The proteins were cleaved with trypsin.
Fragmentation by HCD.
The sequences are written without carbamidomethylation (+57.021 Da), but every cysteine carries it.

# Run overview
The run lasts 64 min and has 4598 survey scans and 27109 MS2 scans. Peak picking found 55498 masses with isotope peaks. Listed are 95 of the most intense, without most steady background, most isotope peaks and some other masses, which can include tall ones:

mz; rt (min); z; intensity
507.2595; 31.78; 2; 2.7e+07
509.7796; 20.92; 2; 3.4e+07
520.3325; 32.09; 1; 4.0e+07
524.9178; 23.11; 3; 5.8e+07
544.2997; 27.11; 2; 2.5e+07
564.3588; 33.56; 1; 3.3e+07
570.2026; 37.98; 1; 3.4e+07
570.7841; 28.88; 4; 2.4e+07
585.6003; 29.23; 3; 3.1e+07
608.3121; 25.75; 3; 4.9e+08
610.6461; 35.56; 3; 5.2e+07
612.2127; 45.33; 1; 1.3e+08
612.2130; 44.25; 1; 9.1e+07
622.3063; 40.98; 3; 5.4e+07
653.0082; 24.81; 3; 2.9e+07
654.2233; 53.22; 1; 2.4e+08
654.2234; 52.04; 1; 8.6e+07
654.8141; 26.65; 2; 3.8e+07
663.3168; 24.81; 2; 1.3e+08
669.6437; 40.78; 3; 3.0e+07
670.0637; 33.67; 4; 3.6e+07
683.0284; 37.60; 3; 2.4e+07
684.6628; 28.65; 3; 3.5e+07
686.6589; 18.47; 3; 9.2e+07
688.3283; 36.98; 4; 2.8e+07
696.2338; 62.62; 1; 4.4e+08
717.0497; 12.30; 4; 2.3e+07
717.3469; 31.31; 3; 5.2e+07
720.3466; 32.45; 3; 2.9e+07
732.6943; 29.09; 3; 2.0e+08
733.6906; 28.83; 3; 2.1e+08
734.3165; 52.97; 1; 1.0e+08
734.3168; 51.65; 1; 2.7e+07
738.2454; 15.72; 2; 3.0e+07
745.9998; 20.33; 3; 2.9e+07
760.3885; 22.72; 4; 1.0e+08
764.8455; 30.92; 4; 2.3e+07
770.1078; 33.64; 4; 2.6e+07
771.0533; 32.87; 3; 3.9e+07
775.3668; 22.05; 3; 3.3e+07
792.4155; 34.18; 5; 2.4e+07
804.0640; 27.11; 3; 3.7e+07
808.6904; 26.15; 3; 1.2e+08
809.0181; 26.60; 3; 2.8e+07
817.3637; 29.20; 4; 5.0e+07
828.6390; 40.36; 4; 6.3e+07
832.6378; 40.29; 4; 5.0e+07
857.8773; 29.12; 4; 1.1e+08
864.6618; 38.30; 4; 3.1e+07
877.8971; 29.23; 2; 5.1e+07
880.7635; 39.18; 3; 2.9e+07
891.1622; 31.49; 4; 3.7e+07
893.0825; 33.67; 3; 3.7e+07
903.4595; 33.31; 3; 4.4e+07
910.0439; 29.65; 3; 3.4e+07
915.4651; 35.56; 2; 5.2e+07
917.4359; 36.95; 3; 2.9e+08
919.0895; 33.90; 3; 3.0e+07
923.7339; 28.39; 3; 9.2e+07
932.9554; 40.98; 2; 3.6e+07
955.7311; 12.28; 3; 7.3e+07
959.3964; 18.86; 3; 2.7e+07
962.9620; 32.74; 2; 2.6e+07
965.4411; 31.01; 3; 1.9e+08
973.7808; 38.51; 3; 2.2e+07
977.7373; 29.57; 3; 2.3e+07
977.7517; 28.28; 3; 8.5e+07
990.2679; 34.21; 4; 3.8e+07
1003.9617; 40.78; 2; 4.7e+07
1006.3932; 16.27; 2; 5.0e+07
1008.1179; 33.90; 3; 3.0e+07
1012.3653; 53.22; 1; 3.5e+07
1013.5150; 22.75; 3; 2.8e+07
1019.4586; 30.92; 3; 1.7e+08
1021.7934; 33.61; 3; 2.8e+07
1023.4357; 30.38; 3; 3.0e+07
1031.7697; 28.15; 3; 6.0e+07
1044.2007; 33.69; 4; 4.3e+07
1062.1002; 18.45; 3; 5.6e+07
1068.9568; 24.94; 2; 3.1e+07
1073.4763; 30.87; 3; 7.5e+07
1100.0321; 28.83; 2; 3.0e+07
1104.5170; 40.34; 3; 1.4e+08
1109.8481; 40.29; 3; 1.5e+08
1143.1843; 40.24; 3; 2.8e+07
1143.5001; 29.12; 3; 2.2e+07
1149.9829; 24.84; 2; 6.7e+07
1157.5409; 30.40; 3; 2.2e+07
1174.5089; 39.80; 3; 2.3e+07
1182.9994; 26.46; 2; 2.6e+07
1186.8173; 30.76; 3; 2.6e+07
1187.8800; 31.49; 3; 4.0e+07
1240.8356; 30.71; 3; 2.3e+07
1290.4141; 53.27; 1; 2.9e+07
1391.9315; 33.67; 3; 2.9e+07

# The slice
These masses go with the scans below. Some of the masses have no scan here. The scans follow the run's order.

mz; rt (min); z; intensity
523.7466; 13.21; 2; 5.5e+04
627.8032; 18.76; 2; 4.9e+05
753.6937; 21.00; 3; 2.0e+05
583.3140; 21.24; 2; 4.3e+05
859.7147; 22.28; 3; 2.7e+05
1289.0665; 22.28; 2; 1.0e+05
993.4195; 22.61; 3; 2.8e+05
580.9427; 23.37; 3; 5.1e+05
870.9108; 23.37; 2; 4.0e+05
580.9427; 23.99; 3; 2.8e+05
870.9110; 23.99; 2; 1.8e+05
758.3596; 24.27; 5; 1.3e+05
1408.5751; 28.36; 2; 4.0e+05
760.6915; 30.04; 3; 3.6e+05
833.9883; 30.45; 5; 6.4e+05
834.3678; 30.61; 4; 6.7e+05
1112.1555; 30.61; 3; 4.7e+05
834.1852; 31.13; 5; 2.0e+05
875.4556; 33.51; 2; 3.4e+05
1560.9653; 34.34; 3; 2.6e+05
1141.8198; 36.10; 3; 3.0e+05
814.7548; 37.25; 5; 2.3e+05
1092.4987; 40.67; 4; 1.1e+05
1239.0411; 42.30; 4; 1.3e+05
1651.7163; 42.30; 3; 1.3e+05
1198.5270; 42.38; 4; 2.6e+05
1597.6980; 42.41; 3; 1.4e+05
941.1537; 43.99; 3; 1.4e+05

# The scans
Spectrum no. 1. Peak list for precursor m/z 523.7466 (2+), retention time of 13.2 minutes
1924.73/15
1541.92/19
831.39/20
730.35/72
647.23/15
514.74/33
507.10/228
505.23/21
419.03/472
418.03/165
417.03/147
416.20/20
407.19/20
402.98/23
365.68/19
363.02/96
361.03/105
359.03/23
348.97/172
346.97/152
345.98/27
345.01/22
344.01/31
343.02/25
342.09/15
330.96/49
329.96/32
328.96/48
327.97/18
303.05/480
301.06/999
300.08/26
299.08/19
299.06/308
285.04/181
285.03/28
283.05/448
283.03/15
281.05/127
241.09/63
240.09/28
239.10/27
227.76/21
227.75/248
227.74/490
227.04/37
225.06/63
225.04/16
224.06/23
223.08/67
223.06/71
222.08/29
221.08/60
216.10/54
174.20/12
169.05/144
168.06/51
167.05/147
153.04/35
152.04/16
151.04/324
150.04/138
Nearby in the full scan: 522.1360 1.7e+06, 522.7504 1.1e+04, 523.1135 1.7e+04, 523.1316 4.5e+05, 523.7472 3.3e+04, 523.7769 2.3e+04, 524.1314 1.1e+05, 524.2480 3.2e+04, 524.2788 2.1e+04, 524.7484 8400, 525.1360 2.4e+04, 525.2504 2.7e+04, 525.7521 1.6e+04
Annotated peaks: 730.35 is y6, 216.10 is b2, 514.74 is parent-H2O²⁺, 505.23 is y4, 407.19 is y7-H2O²⁺, 831.39 is y7, 416.20 is y7²⁺, 365.68 is y6²⁺
Top candidate: SQTPQDTNR
Confidence: 90%
Alternative assignments: none close

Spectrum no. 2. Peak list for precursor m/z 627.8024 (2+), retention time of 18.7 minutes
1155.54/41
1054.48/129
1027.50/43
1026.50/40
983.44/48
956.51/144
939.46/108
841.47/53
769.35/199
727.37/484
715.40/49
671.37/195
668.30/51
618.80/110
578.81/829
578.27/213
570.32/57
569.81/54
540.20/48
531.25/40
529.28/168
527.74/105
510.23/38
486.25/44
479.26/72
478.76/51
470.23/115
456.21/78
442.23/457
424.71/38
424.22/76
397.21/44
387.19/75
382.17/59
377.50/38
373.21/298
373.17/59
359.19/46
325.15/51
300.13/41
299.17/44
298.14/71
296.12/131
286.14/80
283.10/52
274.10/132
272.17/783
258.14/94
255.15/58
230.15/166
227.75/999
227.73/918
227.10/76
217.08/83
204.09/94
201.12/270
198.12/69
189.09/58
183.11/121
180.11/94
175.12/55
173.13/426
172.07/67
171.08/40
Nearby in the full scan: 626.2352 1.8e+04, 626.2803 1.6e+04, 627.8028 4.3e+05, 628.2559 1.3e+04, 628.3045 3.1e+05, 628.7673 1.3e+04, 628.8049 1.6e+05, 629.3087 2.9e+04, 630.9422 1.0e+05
Annotated peaks: 578.81 is parent-H3PO4²⁺, 442.23 is y4-H3PO4, 173.13 is a2, 373.21 is y3, 201.12 is b2, 578.27 is y10²⁺, 769.35 is y6, 671.37 is y6-H3PO4, 529.28 is y10-H3PO4²⁺, 230.15 is int. TK, 956.51 is y9-H3PO4, 274.10 is int. TDG, 1054.48 is y9, 183.11 is b2-H2O, 470.23 is y8²⁺, 618.80 is parent-H2O²⁺, 939.46 is y8, 527.74 is y9²⁺, 258.14 is y2-H2O, 217.08 is int. TD, 286.14 is int. DGI, 227.10 is int. PE, 387.19 is int. TDGI, 298.14 is b3-H2O, 373.17 is b4, 189.09 is int. TD-CO, 570.32 is y5-H3PO4, 841.47 is y8-H3PO4, 478.76 is y9-H3PO4²⁺, 668.30 is y5, 715.40 is b7, 540.20 is y4, 486.25 is b5, 1155.54 is y10
Top candidate: VTDGITKS[+79.9663]PEK
Confidence: 99%
Alternative assignments: none close

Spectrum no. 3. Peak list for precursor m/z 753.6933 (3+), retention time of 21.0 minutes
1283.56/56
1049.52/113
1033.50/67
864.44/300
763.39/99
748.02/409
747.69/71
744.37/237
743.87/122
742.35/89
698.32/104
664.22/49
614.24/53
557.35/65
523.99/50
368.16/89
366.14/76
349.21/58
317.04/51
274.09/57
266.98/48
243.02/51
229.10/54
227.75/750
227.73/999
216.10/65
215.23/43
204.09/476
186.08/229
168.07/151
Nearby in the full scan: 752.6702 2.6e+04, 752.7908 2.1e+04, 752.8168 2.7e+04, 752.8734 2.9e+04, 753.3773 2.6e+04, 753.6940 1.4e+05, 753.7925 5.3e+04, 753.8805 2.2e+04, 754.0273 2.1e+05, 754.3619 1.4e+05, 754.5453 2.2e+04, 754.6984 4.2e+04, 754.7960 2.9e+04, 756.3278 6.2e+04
Annotated peaks: 748.02 is parent-NH3³⁺, 864.44 is y8, 1049.52 is y10, 698.32 is b13²⁺, 763.39 is y7, 368.16 is b3, 747.69 is parent-H2O³⁺, 349.21 is y3
Top candidate: TEHPMIGTTNQGQTQTNATTK
Confidence: 90%
Alternative assignments: none close

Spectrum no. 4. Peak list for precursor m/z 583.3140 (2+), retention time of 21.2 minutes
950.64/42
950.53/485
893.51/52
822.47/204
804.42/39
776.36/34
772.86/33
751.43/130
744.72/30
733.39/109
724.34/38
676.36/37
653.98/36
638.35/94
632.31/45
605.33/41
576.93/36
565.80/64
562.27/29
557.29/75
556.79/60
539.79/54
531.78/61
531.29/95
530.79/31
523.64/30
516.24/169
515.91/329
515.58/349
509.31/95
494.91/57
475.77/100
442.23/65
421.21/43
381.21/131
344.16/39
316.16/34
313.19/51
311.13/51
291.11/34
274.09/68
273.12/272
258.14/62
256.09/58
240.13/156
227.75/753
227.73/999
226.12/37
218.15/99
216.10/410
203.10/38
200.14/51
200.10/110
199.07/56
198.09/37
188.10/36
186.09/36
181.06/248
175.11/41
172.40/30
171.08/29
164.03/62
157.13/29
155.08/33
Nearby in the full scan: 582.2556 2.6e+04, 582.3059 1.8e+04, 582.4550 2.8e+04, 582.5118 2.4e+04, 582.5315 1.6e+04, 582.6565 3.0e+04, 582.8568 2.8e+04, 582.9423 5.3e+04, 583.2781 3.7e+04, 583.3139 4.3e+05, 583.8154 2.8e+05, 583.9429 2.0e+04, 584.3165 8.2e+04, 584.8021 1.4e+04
Annotated peaks: 950.53 is y9, 216.10 is b2, 273.12 is b3, 822.47 is y7, 381.21 is y3, 751.43 is y6, 200.10 is int. GAA, 475.77 is y9²⁺, 218.15 is y2, 509.31 is y4, 531.29 is y10-NH3²⁺, 638.35 is y5, 256.09 is b3-NH3, 199.07 is b2-NH3, 539.79 is y10²⁺, 893.51 is y8, 200.14 is y2-H2O, 313.19 is int. GAAL, 421.21 is int. EKY, 344.16 is b4, 198.09 is b2-H2O, 188.10 is a2, 316.16 is a4, 530.79 is y10-H2O²⁺
Top candidate: SQGAALEKYAK
Confidence: 99%
Alternative assignments: none close

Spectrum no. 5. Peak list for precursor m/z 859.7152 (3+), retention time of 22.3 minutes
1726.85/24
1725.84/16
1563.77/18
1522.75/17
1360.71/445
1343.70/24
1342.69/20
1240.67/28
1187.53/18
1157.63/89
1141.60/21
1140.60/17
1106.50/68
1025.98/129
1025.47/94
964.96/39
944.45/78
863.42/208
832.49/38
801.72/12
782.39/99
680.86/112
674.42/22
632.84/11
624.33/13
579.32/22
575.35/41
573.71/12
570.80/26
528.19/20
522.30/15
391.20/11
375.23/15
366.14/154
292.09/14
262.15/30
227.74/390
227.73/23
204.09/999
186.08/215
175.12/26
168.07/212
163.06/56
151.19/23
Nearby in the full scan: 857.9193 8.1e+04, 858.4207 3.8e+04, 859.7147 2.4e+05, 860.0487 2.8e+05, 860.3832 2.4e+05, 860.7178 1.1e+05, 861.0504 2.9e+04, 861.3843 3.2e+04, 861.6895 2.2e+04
Annotated peaks: 204.09 is oxonium HexNAc, 1360.71 is Y1, 186.08 is oxonium HexNAc-H2O, 168.07 is oxonium HexNAc-2H2O, 863.42 is Y3²⁺, 366.14 is oxonium HexHexNAc, 1025.98 is Y5²⁺ M+1, 680.86 is Y1²⁺, 782.39 is Y2²⁺, 1025.47 is Y5²⁺, 1157.63 is Y0, 944.45 is Y4²⁺, 575.35 is y5, 832.49 is y8, 262.15 is y2, 175.12 is y1, 1726.85 is Y3 M+1, 674.42 is y6, 579.32 is Y0²⁺, 528.19 is oxonium Hex2HexNAc, 1563.77 is Y2, 1725.84 is Y3, 522.30 is y10²⁺, 375.23 is y3
Top candidate: NPN[+1419.5022]GTVTVISR
Confidence: 90%
Alternative assignments: none close

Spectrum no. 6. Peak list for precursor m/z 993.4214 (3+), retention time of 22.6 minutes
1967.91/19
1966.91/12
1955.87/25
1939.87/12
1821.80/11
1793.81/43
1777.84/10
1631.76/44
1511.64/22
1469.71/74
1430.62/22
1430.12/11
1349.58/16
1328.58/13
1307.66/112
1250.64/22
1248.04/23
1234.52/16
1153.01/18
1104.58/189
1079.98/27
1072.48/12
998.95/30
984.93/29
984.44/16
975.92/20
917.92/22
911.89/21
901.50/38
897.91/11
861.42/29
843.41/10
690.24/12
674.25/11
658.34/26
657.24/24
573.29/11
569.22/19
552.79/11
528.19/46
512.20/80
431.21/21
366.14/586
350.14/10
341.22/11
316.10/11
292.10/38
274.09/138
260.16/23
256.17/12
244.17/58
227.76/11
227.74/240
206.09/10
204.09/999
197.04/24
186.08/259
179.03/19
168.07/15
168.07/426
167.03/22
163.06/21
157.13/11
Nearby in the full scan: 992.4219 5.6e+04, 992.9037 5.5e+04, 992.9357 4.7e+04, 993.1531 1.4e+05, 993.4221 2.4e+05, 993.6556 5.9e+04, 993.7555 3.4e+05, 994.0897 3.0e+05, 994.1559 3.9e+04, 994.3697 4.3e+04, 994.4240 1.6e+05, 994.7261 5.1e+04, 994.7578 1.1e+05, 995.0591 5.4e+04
Annotated peaks: 204.09 is oxonium HexNAc, 366.14 is oxonium HexHexNAc, 168.07 is oxonium HexNAc-2H2O, 186.08 is oxonium HexNAc-H2O, 1104.58 is Y1, 1307.66 is Y2, 512.20 is oxonium HexHexNAcFuc, 1469.71 is Y3, 244.17 is y2, 528.19 is oxonium Hex2HexNAc, 1631.76 is Y4, 1793.81 is Y5, 901.50 is Y0, 658.34 is b6, 1250.64 is Y1+Fuc, 431.21 is int. LTTD, 552.79 is Y1²⁺, 341.22 is b3
Top candidate: LNLTTDPK, glycosylated (about 2077 Da of glycan, composition uncertain)
Confidence: 90%
Alternative assignments: none close

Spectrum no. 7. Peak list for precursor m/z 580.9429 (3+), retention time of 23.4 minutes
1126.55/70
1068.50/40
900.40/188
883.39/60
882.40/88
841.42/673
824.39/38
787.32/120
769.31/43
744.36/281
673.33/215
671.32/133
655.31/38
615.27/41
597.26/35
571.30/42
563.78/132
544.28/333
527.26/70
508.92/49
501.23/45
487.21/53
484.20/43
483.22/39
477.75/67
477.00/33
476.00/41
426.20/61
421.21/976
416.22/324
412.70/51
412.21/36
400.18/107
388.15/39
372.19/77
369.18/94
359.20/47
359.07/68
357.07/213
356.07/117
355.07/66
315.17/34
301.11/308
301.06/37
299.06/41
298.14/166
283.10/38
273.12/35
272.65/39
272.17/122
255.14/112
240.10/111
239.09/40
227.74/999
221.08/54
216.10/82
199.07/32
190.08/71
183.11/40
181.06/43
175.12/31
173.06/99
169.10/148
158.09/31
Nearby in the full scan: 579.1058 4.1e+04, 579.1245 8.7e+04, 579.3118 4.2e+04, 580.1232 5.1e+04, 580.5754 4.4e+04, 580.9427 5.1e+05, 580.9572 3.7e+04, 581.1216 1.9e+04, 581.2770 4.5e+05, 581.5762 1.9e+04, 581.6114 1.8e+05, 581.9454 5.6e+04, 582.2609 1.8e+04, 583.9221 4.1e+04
Annotated peaks: 421.21 is y8²⁺, 841.42 is y8, 544.28 is y5, 416.22 is y4, 301.11 is b3, 744.36 is y7, 673.33 is y6, 900.40 is b9, 298.14 is int. PAE, 169.10 is int. PA, 671.32 is y13²⁺, 563.78 is y11²⁺, 272.17 is y2, 787.32 is b8, 255.14 is y2-NH3, 400.18 is b4, 173.06 is b2, 882.40 is b9-H2O, 216.10 is int. SQ, 372.19 is a4, 527.26 is y5-NH3, 1126.55 is y11, 477.75 is y9²⁺, 426.20 is int. PAEQ, 487.21 is b5, 412.70 is y8-NH3²⁺, 359.20 is y3, 769.31 is b8-H2O, 615.27 is b6, 1068.50 is b11, 272.65 is y5²⁺, 388.15 is int. SQN[+0.9840]G, 483.22 is int. PAEQG, 824.39 is y8-NH3, 655.31 is y6-H2O, 283.10 is b3-H2O, 412.21 is y8-H2O²⁺, 273.12 is a3, 597.26 is b6-H2O, 315.17 is int. QVS, 158.09 is y1-NH3, 175.12 is y1
Top candidate: GDQVSQN[+0.9840]GLPAEQGSPR
Confidence: 98%
Alternative assignments: none close

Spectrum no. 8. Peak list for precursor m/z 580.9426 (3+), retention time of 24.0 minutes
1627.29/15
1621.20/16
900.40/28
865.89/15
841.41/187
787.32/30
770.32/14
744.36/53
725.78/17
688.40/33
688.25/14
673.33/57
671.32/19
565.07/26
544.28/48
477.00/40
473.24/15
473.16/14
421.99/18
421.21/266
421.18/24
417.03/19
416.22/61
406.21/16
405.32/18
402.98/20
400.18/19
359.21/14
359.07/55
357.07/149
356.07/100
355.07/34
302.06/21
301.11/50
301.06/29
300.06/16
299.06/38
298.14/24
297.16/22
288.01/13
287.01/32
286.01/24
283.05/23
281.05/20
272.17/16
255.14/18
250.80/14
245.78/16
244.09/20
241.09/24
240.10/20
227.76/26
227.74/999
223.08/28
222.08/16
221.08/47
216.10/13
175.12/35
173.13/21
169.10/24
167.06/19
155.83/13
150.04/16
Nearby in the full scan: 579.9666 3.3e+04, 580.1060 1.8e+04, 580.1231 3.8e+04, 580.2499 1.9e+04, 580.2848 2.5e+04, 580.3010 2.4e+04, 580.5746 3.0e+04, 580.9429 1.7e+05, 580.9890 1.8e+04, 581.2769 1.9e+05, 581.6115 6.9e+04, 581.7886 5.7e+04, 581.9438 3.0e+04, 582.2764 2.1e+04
Same precursor as scan 7. Shared peaks include scan 7's y3, y4, y5, y6, y7, y8, y8²⁺ and y13²⁺.
Annotated peaks: 421.21 is y8²⁺, 841.41 is y8, 416.22 is y4, 673.33 is y6, 744.36 is y7, 301.11 is b3, 544.28 is y5, 175.12 is y1, 787.32 is b8, 900.40 is b9, 298.14 is int. PAE, 400.18 is b4, 671.32 is y13²⁺, 255.14 is y2-NH3, 272.17 is y2, 359.21 is y3
Top candidate: GDQVSQN[+0.9840]GLPAEQGSPR
Confidence: 98%
Alternative assignments: none close

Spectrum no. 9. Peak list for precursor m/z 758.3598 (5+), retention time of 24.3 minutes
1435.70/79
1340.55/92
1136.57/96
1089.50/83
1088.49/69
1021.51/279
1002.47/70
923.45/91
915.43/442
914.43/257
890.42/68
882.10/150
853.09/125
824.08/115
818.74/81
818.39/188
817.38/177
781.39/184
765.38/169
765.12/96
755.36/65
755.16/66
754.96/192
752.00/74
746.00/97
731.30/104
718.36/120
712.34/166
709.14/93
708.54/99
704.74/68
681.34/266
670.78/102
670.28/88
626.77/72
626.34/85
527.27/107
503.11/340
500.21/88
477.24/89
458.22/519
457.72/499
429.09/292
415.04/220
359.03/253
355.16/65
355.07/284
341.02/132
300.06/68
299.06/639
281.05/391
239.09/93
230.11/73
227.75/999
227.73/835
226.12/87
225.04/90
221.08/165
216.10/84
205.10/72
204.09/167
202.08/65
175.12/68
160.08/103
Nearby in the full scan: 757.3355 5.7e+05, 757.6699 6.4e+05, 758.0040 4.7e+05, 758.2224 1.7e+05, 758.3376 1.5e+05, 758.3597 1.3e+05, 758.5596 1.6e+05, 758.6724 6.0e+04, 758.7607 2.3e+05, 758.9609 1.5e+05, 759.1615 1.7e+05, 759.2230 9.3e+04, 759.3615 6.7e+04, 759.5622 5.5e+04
Annotated peaks: 1021.51 is y19²⁺, 681.34 is y19³⁺, 754.96 is parent-NH3⁵⁺, 781.39 is y22³⁺, 882.10 is y25³⁺, 853.09 is y24³⁺, 718.36 is y13²⁺, 824.08 is y23³⁺, 527.27 is y4, 731.30 is b7, 923.45 is y17²⁺, 626.34 is y5, 1435.70 is y13, 205.10 is a2, 175.12 is y1, 755.16 is parent-NH3⁵⁺ M+1, 755.36 is parent-NH3⁵⁺ M+2
Top candidate: MTPQEGSPASSASSQATQPVSSHVETASQGHVVSHQR
Confidence: 90%
Alternative assignments: none close
Likely co-fragmented peptide: NSGSNNSSVTSFSSPPQDSSQR [z=3] - 202.08 is b2, 477.24 is y4, 817.38 is y7, 914.43 is y8, 1088.49 is y10

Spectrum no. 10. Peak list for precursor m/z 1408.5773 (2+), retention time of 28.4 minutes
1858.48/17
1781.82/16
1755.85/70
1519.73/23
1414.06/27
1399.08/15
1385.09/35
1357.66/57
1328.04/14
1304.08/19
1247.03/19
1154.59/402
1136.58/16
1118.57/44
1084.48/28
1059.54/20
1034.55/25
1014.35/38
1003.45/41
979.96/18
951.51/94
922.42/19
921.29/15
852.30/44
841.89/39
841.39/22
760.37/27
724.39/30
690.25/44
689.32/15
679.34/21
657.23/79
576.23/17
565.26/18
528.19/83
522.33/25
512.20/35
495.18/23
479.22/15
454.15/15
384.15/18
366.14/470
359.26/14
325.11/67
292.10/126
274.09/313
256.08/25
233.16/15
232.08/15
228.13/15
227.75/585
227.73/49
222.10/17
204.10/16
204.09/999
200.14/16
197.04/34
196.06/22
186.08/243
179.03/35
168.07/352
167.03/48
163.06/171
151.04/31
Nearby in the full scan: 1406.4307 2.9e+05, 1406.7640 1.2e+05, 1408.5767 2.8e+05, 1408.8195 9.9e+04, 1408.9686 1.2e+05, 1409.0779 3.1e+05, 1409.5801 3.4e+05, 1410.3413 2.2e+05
Annotated peaks: 204.09 is oxonium HexNAc, 366.14 is oxonium HexHexNAc, 1154.59 is Y1, 168.07 is oxonium HexNAc-2H2O, 186.08 is oxonium HexNAc-H2O, 951.51 is Y0, 528.19 is oxonium Hex2HexNAc, 1357.66 is Y2, 841.89 is Y4²⁺ M+1, 724.39 is y6, 760.37 is Y3²⁺, 522.33 is y4, 1519.73 is Y3, 841.39 is Y4²⁺, 679.34 is Y2²⁺, 922.42 is Y5²⁺, 576.23 is b5-NH3, 200.14 is a2, 689.32 is b6-NH3, 228.13 is b2, 359.26 is y3
Top candidate: NISDYLVK, glycosylated (about 1865 Da of glycan, composition uncertain)
Confidence: 90%
Alternative assignments: none close

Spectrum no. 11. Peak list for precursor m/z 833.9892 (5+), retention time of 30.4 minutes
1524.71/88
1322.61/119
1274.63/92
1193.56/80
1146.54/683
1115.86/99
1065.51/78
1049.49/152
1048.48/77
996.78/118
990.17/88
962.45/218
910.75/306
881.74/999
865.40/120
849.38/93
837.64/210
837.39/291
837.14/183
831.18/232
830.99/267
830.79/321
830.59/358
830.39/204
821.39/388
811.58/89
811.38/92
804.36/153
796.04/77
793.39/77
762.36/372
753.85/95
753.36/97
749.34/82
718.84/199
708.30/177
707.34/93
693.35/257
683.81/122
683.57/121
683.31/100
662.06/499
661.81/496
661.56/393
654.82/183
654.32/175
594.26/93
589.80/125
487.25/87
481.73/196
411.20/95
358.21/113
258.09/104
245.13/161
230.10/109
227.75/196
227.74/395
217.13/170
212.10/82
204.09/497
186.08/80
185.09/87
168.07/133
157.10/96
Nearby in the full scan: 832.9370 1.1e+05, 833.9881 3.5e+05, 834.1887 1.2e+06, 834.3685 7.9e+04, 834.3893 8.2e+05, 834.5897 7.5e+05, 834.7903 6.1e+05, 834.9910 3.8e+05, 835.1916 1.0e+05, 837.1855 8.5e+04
Annotated peaks: 881.74 is y26³⁺, 1146.54 is y12, 821.39 is b8, 762.36 is b14²⁺, 830.59 is parent-NH3⁵⁺, 830.79 is parent-NH3⁵⁺ M+1, 910.75 is y27³⁺, 830.99 is parent-NH3⁵⁺ M+2, 693.35 is y7, 831.18 is parent-NH3⁵⁺ M+3, 962.45 is y10, 830.39 is parent-H2O⁵⁺, 718.84 is b13²⁺, 481.73 is y10²⁺, 654.82 is b12²⁺ M+1, 654.32 is b12²⁺, 217.13 is int. PF-CO, 245.13 is int. PF, 804.36 is b8-NH3, 1049.49 is y11, 589.80 is b11²⁺, 865.40 is y9, 996.78 is y29³⁺, 358.21 is y3-NH3, 230.10 is int. PC-CO, 258.09 is int. PC, 1115.86 is y32³⁺, 753.36 is b14-H2O²⁺, 157.10 is int. SP-CO, 411.20 is b8²⁺, 753.85 is b14-NH3²⁺, 594.26 is int. PGSTNH, 849.38 is y25³⁺, 1274.63 is y13, 487.25 is int. PFLE, 185.09 is int. SP, 212.10 is b2, 1193.56 is y24²⁺, 1065.51 is b10, 1048.48 is b10-NH3, 793.39 is a8, 796.04 is y24³⁺
Top candidate: NPGSTNHIPFLEESPCGSQNSSEHSVVKPSPGDSSGSLSR
Confidence: 90%
Alternative assignments: none close

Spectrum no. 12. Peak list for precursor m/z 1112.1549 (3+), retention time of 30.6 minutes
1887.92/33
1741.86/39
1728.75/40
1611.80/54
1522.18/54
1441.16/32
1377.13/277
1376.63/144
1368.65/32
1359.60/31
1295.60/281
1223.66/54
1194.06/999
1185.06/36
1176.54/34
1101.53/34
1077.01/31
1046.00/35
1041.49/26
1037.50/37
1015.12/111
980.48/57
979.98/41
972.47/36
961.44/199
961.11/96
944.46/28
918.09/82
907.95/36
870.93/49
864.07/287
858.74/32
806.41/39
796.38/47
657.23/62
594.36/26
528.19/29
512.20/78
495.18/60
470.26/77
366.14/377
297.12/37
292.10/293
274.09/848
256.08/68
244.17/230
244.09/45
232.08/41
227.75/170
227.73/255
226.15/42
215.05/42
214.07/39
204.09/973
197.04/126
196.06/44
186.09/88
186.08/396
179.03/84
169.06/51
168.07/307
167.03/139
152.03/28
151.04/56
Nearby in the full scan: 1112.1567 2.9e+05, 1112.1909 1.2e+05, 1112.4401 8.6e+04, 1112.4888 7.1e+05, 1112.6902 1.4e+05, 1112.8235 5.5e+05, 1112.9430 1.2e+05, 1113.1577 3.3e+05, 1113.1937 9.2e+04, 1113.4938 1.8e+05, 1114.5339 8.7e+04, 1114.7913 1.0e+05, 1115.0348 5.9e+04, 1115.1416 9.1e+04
Annotated peaks: 1194.06 is Y0²⁺, 204.09 is oxonium HexNAc, 274.09 is oxonium NeuAc-H2O, 186.08 is oxonium HexNAc-H2O, 366.14 is oxonium HexHexNAc, 168.07 is oxonium HexNAc-2H2O, 292.10 is oxonium NeuAc, 864.07 is Y1³⁺, 1295.60 is Y1²⁺, 244.17 is y2, 186.09 is b2, 470.26 is y4, 657.23 is oxonium HexHexNAcNeuAc, 980.48 is y18²⁺ M+1, 1223.66 is y11, 1611.80 is y15, 169.06 is b2-NH3, 870.93 is y16²⁺, 796.38 is Y0³⁺, 244.09 is int. QD, 226.15 is y2-H2O, 979.98 is y18²⁺, 806.41 is y15²⁺, 1037.50 is y19²⁺, 297.12 is b3-NH3, 1101.53 is y20²⁺, 1887.92 is y17, 944.46 is y17²⁺
Top candidate: GQQDAFEGTTEGPRPQAFPEPK with O-linked sugar of composition HexNAc1Hex1NeuAc2 (+947.323 Da) (unlocalised)
Confidence: 90%
Alternative assignments: none close

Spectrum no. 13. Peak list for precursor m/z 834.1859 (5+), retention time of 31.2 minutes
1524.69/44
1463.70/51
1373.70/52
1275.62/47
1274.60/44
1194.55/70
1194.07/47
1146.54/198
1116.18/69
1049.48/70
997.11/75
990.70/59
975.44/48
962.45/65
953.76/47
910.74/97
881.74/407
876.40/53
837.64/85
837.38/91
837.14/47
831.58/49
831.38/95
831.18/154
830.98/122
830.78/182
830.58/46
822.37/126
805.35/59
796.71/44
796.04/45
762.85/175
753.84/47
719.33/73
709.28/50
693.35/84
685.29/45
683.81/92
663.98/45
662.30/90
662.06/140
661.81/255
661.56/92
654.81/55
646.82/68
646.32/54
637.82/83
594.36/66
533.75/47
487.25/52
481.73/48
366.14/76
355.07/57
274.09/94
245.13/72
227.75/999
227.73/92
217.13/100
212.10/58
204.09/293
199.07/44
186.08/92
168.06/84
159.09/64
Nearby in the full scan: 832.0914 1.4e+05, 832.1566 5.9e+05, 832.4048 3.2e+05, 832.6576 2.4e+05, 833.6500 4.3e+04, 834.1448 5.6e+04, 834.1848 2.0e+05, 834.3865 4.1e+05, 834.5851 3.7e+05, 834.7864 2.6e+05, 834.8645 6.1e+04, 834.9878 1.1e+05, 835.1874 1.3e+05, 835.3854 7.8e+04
Against scan 11, this peptide measures about 0.98 Da heavier. Recurring here: scan 11's y7, y10, y10²⁺, y11, y12, y24³⁺, y26³⁺ and y27³⁺. Moved by the same mass, divided by the ion's charge: scan 11's b8 to 822.37, b12²⁺ to 654.81, b13²⁺ to 719.33, b14²⁺ to 762.85.
Annotated peaks: 881.74 is y26³⁺, 1146.54 is y12, 830.78 is parent-NH3⁵⁺, 762.85 is b14²⁺, 831.18 is parent-NH3⁵⁺ M+2, 822.37 is b8, 830.98 is parent-NH3⁵⁺ M+1, 910.74 is y27³⁺, 831.38 is parent-NH3⁵⁺ M+3, 693.35 is y7, 637.82 is y13²⁺, 719.33 is b13²⁺, 245.13 is y2-NH3, 1049.48 is y11, 962.45 is y10, 805.35 is b8-NH3, 212.10 is b2, 654.81 is b12²⁺, 1373.70 is y14, 487.25 is int. PFLE, 709.28 is b7, 481.73 is y10²⁺, 753.84 is b14-H2O²⁺, 533.75 is b10²⁺, 953.76 is y28³⁺, 830.58 is parent-H2O⁵⁺, 796.04 is y24³⁺, 1524.69 is b14
Top candidate: NPGSTN[+0.9840]HIPFLEESPCGSQNSSEHSVVKPSPGDSSGSLSR
Confidence: 70%
Alternative assignments: N[+0.9840]PGSTNHIPFLEESPCGSQNSSEHSVVKPSPGDSSGSLSR (prob. 10%)

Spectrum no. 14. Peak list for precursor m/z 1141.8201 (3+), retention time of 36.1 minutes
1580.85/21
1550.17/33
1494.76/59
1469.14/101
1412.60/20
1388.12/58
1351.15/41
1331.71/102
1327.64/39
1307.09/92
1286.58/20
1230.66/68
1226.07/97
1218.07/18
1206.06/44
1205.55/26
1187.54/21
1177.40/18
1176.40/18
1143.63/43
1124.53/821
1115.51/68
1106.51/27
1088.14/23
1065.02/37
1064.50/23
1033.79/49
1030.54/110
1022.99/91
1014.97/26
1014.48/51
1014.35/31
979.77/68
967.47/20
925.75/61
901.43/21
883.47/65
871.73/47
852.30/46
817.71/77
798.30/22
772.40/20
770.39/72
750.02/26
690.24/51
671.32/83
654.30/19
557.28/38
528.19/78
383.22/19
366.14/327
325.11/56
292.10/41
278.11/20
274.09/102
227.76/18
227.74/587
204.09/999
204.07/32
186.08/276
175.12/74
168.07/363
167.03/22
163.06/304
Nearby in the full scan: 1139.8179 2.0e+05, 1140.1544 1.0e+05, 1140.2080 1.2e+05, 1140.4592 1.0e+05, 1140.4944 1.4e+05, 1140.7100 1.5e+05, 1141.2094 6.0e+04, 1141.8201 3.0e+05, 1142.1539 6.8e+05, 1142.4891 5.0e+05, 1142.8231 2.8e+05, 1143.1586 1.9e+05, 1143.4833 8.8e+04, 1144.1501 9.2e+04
Annotated peaks: 204.09 is oxonium HexNAc, 1124.53 is Y1²⁺, 168.07 is oxonium HexNAc-2H2O, 366.14 is oxonium HexHexNAc, 186.08 is oxonium HexNAc-H2O, 1030.54 is y9, 1331.71 is y12, 1469.14 is Y5²⁺, 1226.07 is Y2²⁺, 1307.09 is Y3²⁺, 1022.99 is Y0²⁺, 671.32 is y6, 528.19 is oxonium Hex2HexNAc, 817.71 is Y2³⁺, 175.12 is y1, 770.39 is y7, 1230.66 is y11, 979.77 is Y5³⁺, 883.47 is y8, 925.75 is Y4³⁺, 1494.76 is y13, 1388.12 is Y4²⁺, 871.73 is Y3³⁺, 1143.63 is y10, 557.28 is y5, 750.02 is Y1³⁺, 798.30 is b7-NH3, 278.11 is int. YN, 654.30 is y6-NH3, 383.22 is y3
Top candidate: DGTYNYTSLFLVNSSAHR, glycosylated (about 1378 Da of glycan, composition uncertain)
Confidence: 90%
Alternative assignments: none close

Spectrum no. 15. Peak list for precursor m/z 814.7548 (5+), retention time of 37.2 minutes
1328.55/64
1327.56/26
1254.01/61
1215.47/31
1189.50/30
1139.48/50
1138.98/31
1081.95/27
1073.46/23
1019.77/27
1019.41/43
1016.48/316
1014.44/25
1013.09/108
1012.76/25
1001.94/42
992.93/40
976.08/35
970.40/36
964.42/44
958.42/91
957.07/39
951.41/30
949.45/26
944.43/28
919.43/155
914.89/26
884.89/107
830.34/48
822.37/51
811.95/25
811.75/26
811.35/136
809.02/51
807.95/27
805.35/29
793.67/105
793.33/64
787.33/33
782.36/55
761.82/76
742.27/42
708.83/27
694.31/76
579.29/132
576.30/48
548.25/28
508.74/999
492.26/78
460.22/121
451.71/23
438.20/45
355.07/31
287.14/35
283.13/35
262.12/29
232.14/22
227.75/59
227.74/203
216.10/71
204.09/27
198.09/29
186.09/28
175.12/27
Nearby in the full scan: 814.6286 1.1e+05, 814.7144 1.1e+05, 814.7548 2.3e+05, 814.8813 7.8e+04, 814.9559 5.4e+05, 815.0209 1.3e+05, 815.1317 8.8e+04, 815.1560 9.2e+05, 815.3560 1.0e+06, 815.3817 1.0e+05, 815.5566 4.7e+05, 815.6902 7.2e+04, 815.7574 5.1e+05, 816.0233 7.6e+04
Annotated peaks: 508.74 is y9²⁺, 1016.48 is y9, 919.43 is y8, 811.35 is b17²⁺, 579.29 is y5, 460.22 is y8²⁺, 884.89 is b18²⁺, 793.67 is b23³⁺ M+1, 958.42 is b19²⁺, 492.26 is y4, 694.31 is y6, 761.82 is b16²⁺, 216.10 is int. NT, 1328.55 is b14, 793.33 is b23³⁺, 1254.01 is b24²⁺, 782.36 is y14²⁺, 822.37 is y7, 1139.48 is b22²⁺ M+1, 438.20 is int. PPQD, 1001.94 is b20²⁺, 742.27 is b8, 992.93 is b20-H2O²⁺, 957.07 is b27³⁺, 976.08 is b28³⁺, 287.14 is int. TGQ, 1215.47 is b13, 1138.98 is b22²⁺, 1189.50 is b23²⁺, 805.35 is y7-NH3, 262.12 is int. FN, 198.09 is int. NT-H2O, 186.09 is int. GQ, 708.83 is y13²⁺, 1081.95 is b21²⁺, 175.12 is y1, 1327.56 is b25²⁺, 451.71 is y8-NH3²⁺, 232.14 is y2
Top candidate: DNSGSHGSPTSGMLHGVFFSCNTEFNTGQPPQDSPYGR
Confidence: 99%
Alternative assignments: none close

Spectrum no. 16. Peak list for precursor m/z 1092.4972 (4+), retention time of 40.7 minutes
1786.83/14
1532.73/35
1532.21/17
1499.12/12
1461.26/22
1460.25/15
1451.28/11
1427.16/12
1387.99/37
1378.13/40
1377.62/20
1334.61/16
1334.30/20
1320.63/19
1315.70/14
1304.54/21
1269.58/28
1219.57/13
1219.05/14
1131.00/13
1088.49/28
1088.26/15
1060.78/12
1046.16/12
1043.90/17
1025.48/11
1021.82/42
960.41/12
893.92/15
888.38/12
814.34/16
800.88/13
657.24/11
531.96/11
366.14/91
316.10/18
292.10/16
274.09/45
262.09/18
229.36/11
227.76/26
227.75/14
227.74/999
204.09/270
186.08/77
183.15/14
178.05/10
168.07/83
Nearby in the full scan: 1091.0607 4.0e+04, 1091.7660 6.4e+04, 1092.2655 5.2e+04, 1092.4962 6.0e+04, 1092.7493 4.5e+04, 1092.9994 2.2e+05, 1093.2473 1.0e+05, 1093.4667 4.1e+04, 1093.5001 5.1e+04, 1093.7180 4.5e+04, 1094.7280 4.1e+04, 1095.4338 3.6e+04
Annotated peaks: 1021.82 is y27³⁺, 1378.13 is y24²⁺ M+1, 1532.73 is y27²⁺ M+1, 1269.58 is y22²⁺, 1304.54 is b13, 1377.62 is y24²⁺, 262.09 is b2, 1532.21 is y27²⁺, 814.34 is b8-H2O, 893.92 is y16²⁺, 1088.26 is parent-NH3⁴⁺, 1786.83 is y16, 1219.05 is y21²⁺, 800.88 is y15²⁺, 1427.16 is y25²⁺, 960.41 is b9
Top candidate: TCASPDSIQTGDAPIVSETCEVYVWGSNSSHQLVEGTQEK
Confidence: 60%
Alternative assignments: none close

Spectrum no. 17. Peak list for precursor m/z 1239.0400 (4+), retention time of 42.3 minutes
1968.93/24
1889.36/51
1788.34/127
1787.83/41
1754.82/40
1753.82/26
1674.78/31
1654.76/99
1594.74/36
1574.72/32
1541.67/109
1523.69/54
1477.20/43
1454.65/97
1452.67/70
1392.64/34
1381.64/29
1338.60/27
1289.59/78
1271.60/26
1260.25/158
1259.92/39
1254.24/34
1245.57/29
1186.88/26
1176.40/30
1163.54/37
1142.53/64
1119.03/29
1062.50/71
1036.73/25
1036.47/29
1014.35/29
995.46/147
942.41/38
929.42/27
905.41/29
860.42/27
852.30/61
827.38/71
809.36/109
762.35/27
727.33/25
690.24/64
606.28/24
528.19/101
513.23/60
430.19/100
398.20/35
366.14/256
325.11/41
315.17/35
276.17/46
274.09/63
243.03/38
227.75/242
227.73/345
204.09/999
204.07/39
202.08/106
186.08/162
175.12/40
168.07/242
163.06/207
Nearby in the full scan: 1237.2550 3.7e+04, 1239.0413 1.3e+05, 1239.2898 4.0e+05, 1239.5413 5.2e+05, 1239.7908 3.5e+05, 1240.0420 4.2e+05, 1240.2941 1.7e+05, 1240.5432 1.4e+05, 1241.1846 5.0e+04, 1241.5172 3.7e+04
Annotated peaks: 204.09 is oxonium HexNAc, 366.14 is oxonium HexHexNAc, 168.07 is oxonium HexNAc-2H2O, 186.08 is oxonium HexNAc-H2O, 1260.25 is Y1³⁺ M+1, 1788.34 is Y0²⁺ M+1, 202.08 is b2, 528.19 is oxonium Hex2HexNAc, 430.19 is b4, 1289.59 is b12, 827.38 is b8, 1452.67 is b13, 1142.53 is b11, 513.23 is int. PSNVD, 1523.69 is b14, 1889.36 is Y1²⁺, 276.17 is y2, 1787.83 is Y0²⁺, 175.12 is y1, 1259.92 is Y1³⁺, 942.41 is b9, 1594.74 is b15, 398.20 is int. PSNV, 315.17 is b3, 1381.64 is Y3³⁺, 1036.47 is Y3⁴⁺, 1338.60 is y12, 1271.60 is b12-H2O, 1036.73 is Y3⁴⁺ M+1, 606.28 is y5
Top candidate: SNLDPSNVDSLFYAAQSSQVLSGCEISVSN[+1378.4757]ETR
Confidence: 90%
Alternative assignments: none close

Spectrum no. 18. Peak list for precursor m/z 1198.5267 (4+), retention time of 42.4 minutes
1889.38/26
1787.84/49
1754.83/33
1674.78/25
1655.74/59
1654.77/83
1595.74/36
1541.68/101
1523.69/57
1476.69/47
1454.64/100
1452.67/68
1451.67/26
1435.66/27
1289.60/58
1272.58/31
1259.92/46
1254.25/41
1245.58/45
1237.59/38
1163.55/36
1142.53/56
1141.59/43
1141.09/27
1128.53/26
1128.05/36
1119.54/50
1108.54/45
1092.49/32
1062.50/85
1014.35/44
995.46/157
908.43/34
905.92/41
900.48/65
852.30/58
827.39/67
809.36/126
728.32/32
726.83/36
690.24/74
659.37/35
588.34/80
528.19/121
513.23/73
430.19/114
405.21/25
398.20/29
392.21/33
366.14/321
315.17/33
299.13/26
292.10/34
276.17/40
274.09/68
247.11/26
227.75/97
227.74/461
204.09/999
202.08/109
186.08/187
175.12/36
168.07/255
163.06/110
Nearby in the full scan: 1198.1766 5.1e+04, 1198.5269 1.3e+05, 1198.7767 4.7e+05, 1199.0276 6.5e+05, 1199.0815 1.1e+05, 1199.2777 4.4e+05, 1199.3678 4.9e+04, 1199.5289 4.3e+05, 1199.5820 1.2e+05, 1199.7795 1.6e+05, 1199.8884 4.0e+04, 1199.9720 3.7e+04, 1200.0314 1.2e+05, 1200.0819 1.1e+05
Annotated peaks: 204.09 is oxonium HexNAc, 366.14 is oxonium HexHexNAc, 168.07 is oxonium HexNAc-2H2O, 186.08 is oxonium HexNAc-H2O, 528.19 is oxonium Hex2HexNAc, 430.19 is b4, 202.08 is b2, 513.23 is int. PSNVD, 1452.67 is b13, 827.39 is b8, 1289.60 is b12, 1523.69 is b14, 1142.53 is b11, 1787.84 is Y0²⁺, 1259.92 is Y1³⁺, 276.17 is y2, 175.12 is y1, 315.17 is b3, 728.32 is b7, 1272.58 is b12-NH3, 398.20 is int. PSNV, 1451.67 is y13, 1889.38 is Y1²⁺, 299.13 is int. PSN, 405.21 is y3
Top candidate: SNLDPSNVDSLFYAAQSSQVLSGCEISVSNETR with an N-glycan of about 1216 Da, composition not settled
Confidence: 90%
Alternative assignments: none close

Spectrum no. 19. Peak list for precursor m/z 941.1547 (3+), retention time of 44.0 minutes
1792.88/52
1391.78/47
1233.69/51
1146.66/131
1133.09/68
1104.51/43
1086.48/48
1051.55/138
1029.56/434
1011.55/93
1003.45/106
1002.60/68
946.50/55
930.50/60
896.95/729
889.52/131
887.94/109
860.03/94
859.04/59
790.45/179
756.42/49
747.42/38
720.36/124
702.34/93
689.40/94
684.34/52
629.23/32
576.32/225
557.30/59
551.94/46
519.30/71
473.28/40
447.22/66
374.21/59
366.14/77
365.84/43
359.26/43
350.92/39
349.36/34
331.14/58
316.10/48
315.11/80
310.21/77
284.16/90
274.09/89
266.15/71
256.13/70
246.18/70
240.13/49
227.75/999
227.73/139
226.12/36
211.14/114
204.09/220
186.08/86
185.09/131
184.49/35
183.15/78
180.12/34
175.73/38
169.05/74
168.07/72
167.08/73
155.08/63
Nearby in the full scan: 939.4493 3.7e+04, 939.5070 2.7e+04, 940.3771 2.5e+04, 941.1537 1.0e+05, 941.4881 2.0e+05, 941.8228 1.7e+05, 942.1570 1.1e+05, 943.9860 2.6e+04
Annotated peaks: 896.95 is y18²⁺, 1029.56 is b10, 576.32 is y5, 790.45 is y7, 1051.55 is y21²⁺, 889.52 is y8, 185.09 is b2-H2O, 1146.66 is y11, 720.36 is b7, 211.14 is int. PL, 887.94 is y18-H2O²⁺, 689.40 is y6, 702.34 is b7-H2O, 1011.55 is b10-H2O, 284.16 is int. PSV, 315.11 is int. PGC, 183.15 is int. PL-CO, 310.21 is int. PLV, 519.30 is y4, 266.15 is int. PSV-H2O, 256.13 is b3-H2O, 246.18 is y2, 1002.60 is y9, 1133.09 is y22²⁺, 447.22 is int. PSVY, 155.08 is int. PG, 930.50 is b9, 374.21 is int. YPL, 557.30 is b6, 331.14 is int. LGC, 1792.88 is y18, 1233.69 is y12, 1391.78 is y14, 359.26 is y3, 473.28 is int. VYPL
Top candidate: TTAPSVYPLVPGCSGTSGSLVTLGCLVK
Confidence: 99%
Alternative assignments: none close

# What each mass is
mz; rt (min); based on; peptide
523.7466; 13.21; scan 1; SQTPQDTNR
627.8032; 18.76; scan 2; VTDGITKS[+79.9663]PEK
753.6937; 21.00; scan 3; TEHPMIGTTNQGQTQTNATTK
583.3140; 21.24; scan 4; SQGAALEKYAK
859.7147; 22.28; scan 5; NPN[+1419.5022]GTVTVISR
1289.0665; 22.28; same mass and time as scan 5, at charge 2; NPN[+1419.5022]GTVTVISR
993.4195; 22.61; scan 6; LNLTTDPK with an N-glycan of about 2077 Da, composition not settled
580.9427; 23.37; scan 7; GDQVSQN[+0.9840]GLPAEQGSPR
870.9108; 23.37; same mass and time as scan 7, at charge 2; GDQVSQN[+0.9840]GLPAEQGSPR
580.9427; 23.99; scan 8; GDQVSQN[+0.9840]GLPAEQGSPR
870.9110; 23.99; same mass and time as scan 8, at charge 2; GDQVSQN[+0.9840]GLPAEQGSPR
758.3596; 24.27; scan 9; MTPQEGSPASSASSQATQPVSSHVETASQGHVVSHQR
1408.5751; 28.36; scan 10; NISDYLVK carrying about 1865 Da of N-glycan of unsettled composition
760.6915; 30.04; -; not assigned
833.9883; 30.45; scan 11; NPGSTNHIPFLEESPCGSQNSSEHSVVKPSPGDSSGSLSR
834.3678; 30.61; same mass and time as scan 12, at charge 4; GQQDAFEGTTEGPRPQAFPEPK with O-linked sugar of composition HexNAc1Hex1NeuAc2 (+947.323 Da); the site is not settled
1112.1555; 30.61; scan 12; GQQDAFEGTTEGPRPQAFPEPK with O-linked sugar of composition HexNAc1Hex1NeuAc2 (+947.323 Da) (unlocalised)
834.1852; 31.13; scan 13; NPGSTN[+0.9840]HIPFLEESPCGSQNSSEHSVVKPSPGDSSGSLSR (site uncertain)
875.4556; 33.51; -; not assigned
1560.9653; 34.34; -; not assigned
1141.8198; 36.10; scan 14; DGTYNYTSLFLVNSSAHR, glycosylated (about 1378 Da of glycan, composition uncertain)
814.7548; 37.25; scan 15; DNSGSHGSPTSGMLHGVFFSCNTEFNTGQPPQDSPYGR
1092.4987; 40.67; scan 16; TCASPDSIQTGDAPIVSETCEVYVWGSNSSHQLVEGTQEK (uncertain)
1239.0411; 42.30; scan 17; SNLDPSNVDSLFYAAQSSQVLSGCEISVSN[+1378.4757]ETR
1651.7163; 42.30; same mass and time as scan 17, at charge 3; SNLDPSNVDSLFYAAQSSQVLSGCEISVSN[+1378.4757]ETR
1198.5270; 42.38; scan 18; SNLDPSNVDSLFYAAQSSQVLSGCEISVSNETR plus an N-glycan near 1216 Da; its composition is open
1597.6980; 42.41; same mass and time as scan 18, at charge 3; SNLDPSNVDSLFYAAQSSQVLSGCEISVSNETR, glycosylated (about 1216 Da of glycan, composition uncertain)
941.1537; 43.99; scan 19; TTAPSVYPLVPGCSGTSGSLVTLGCLVK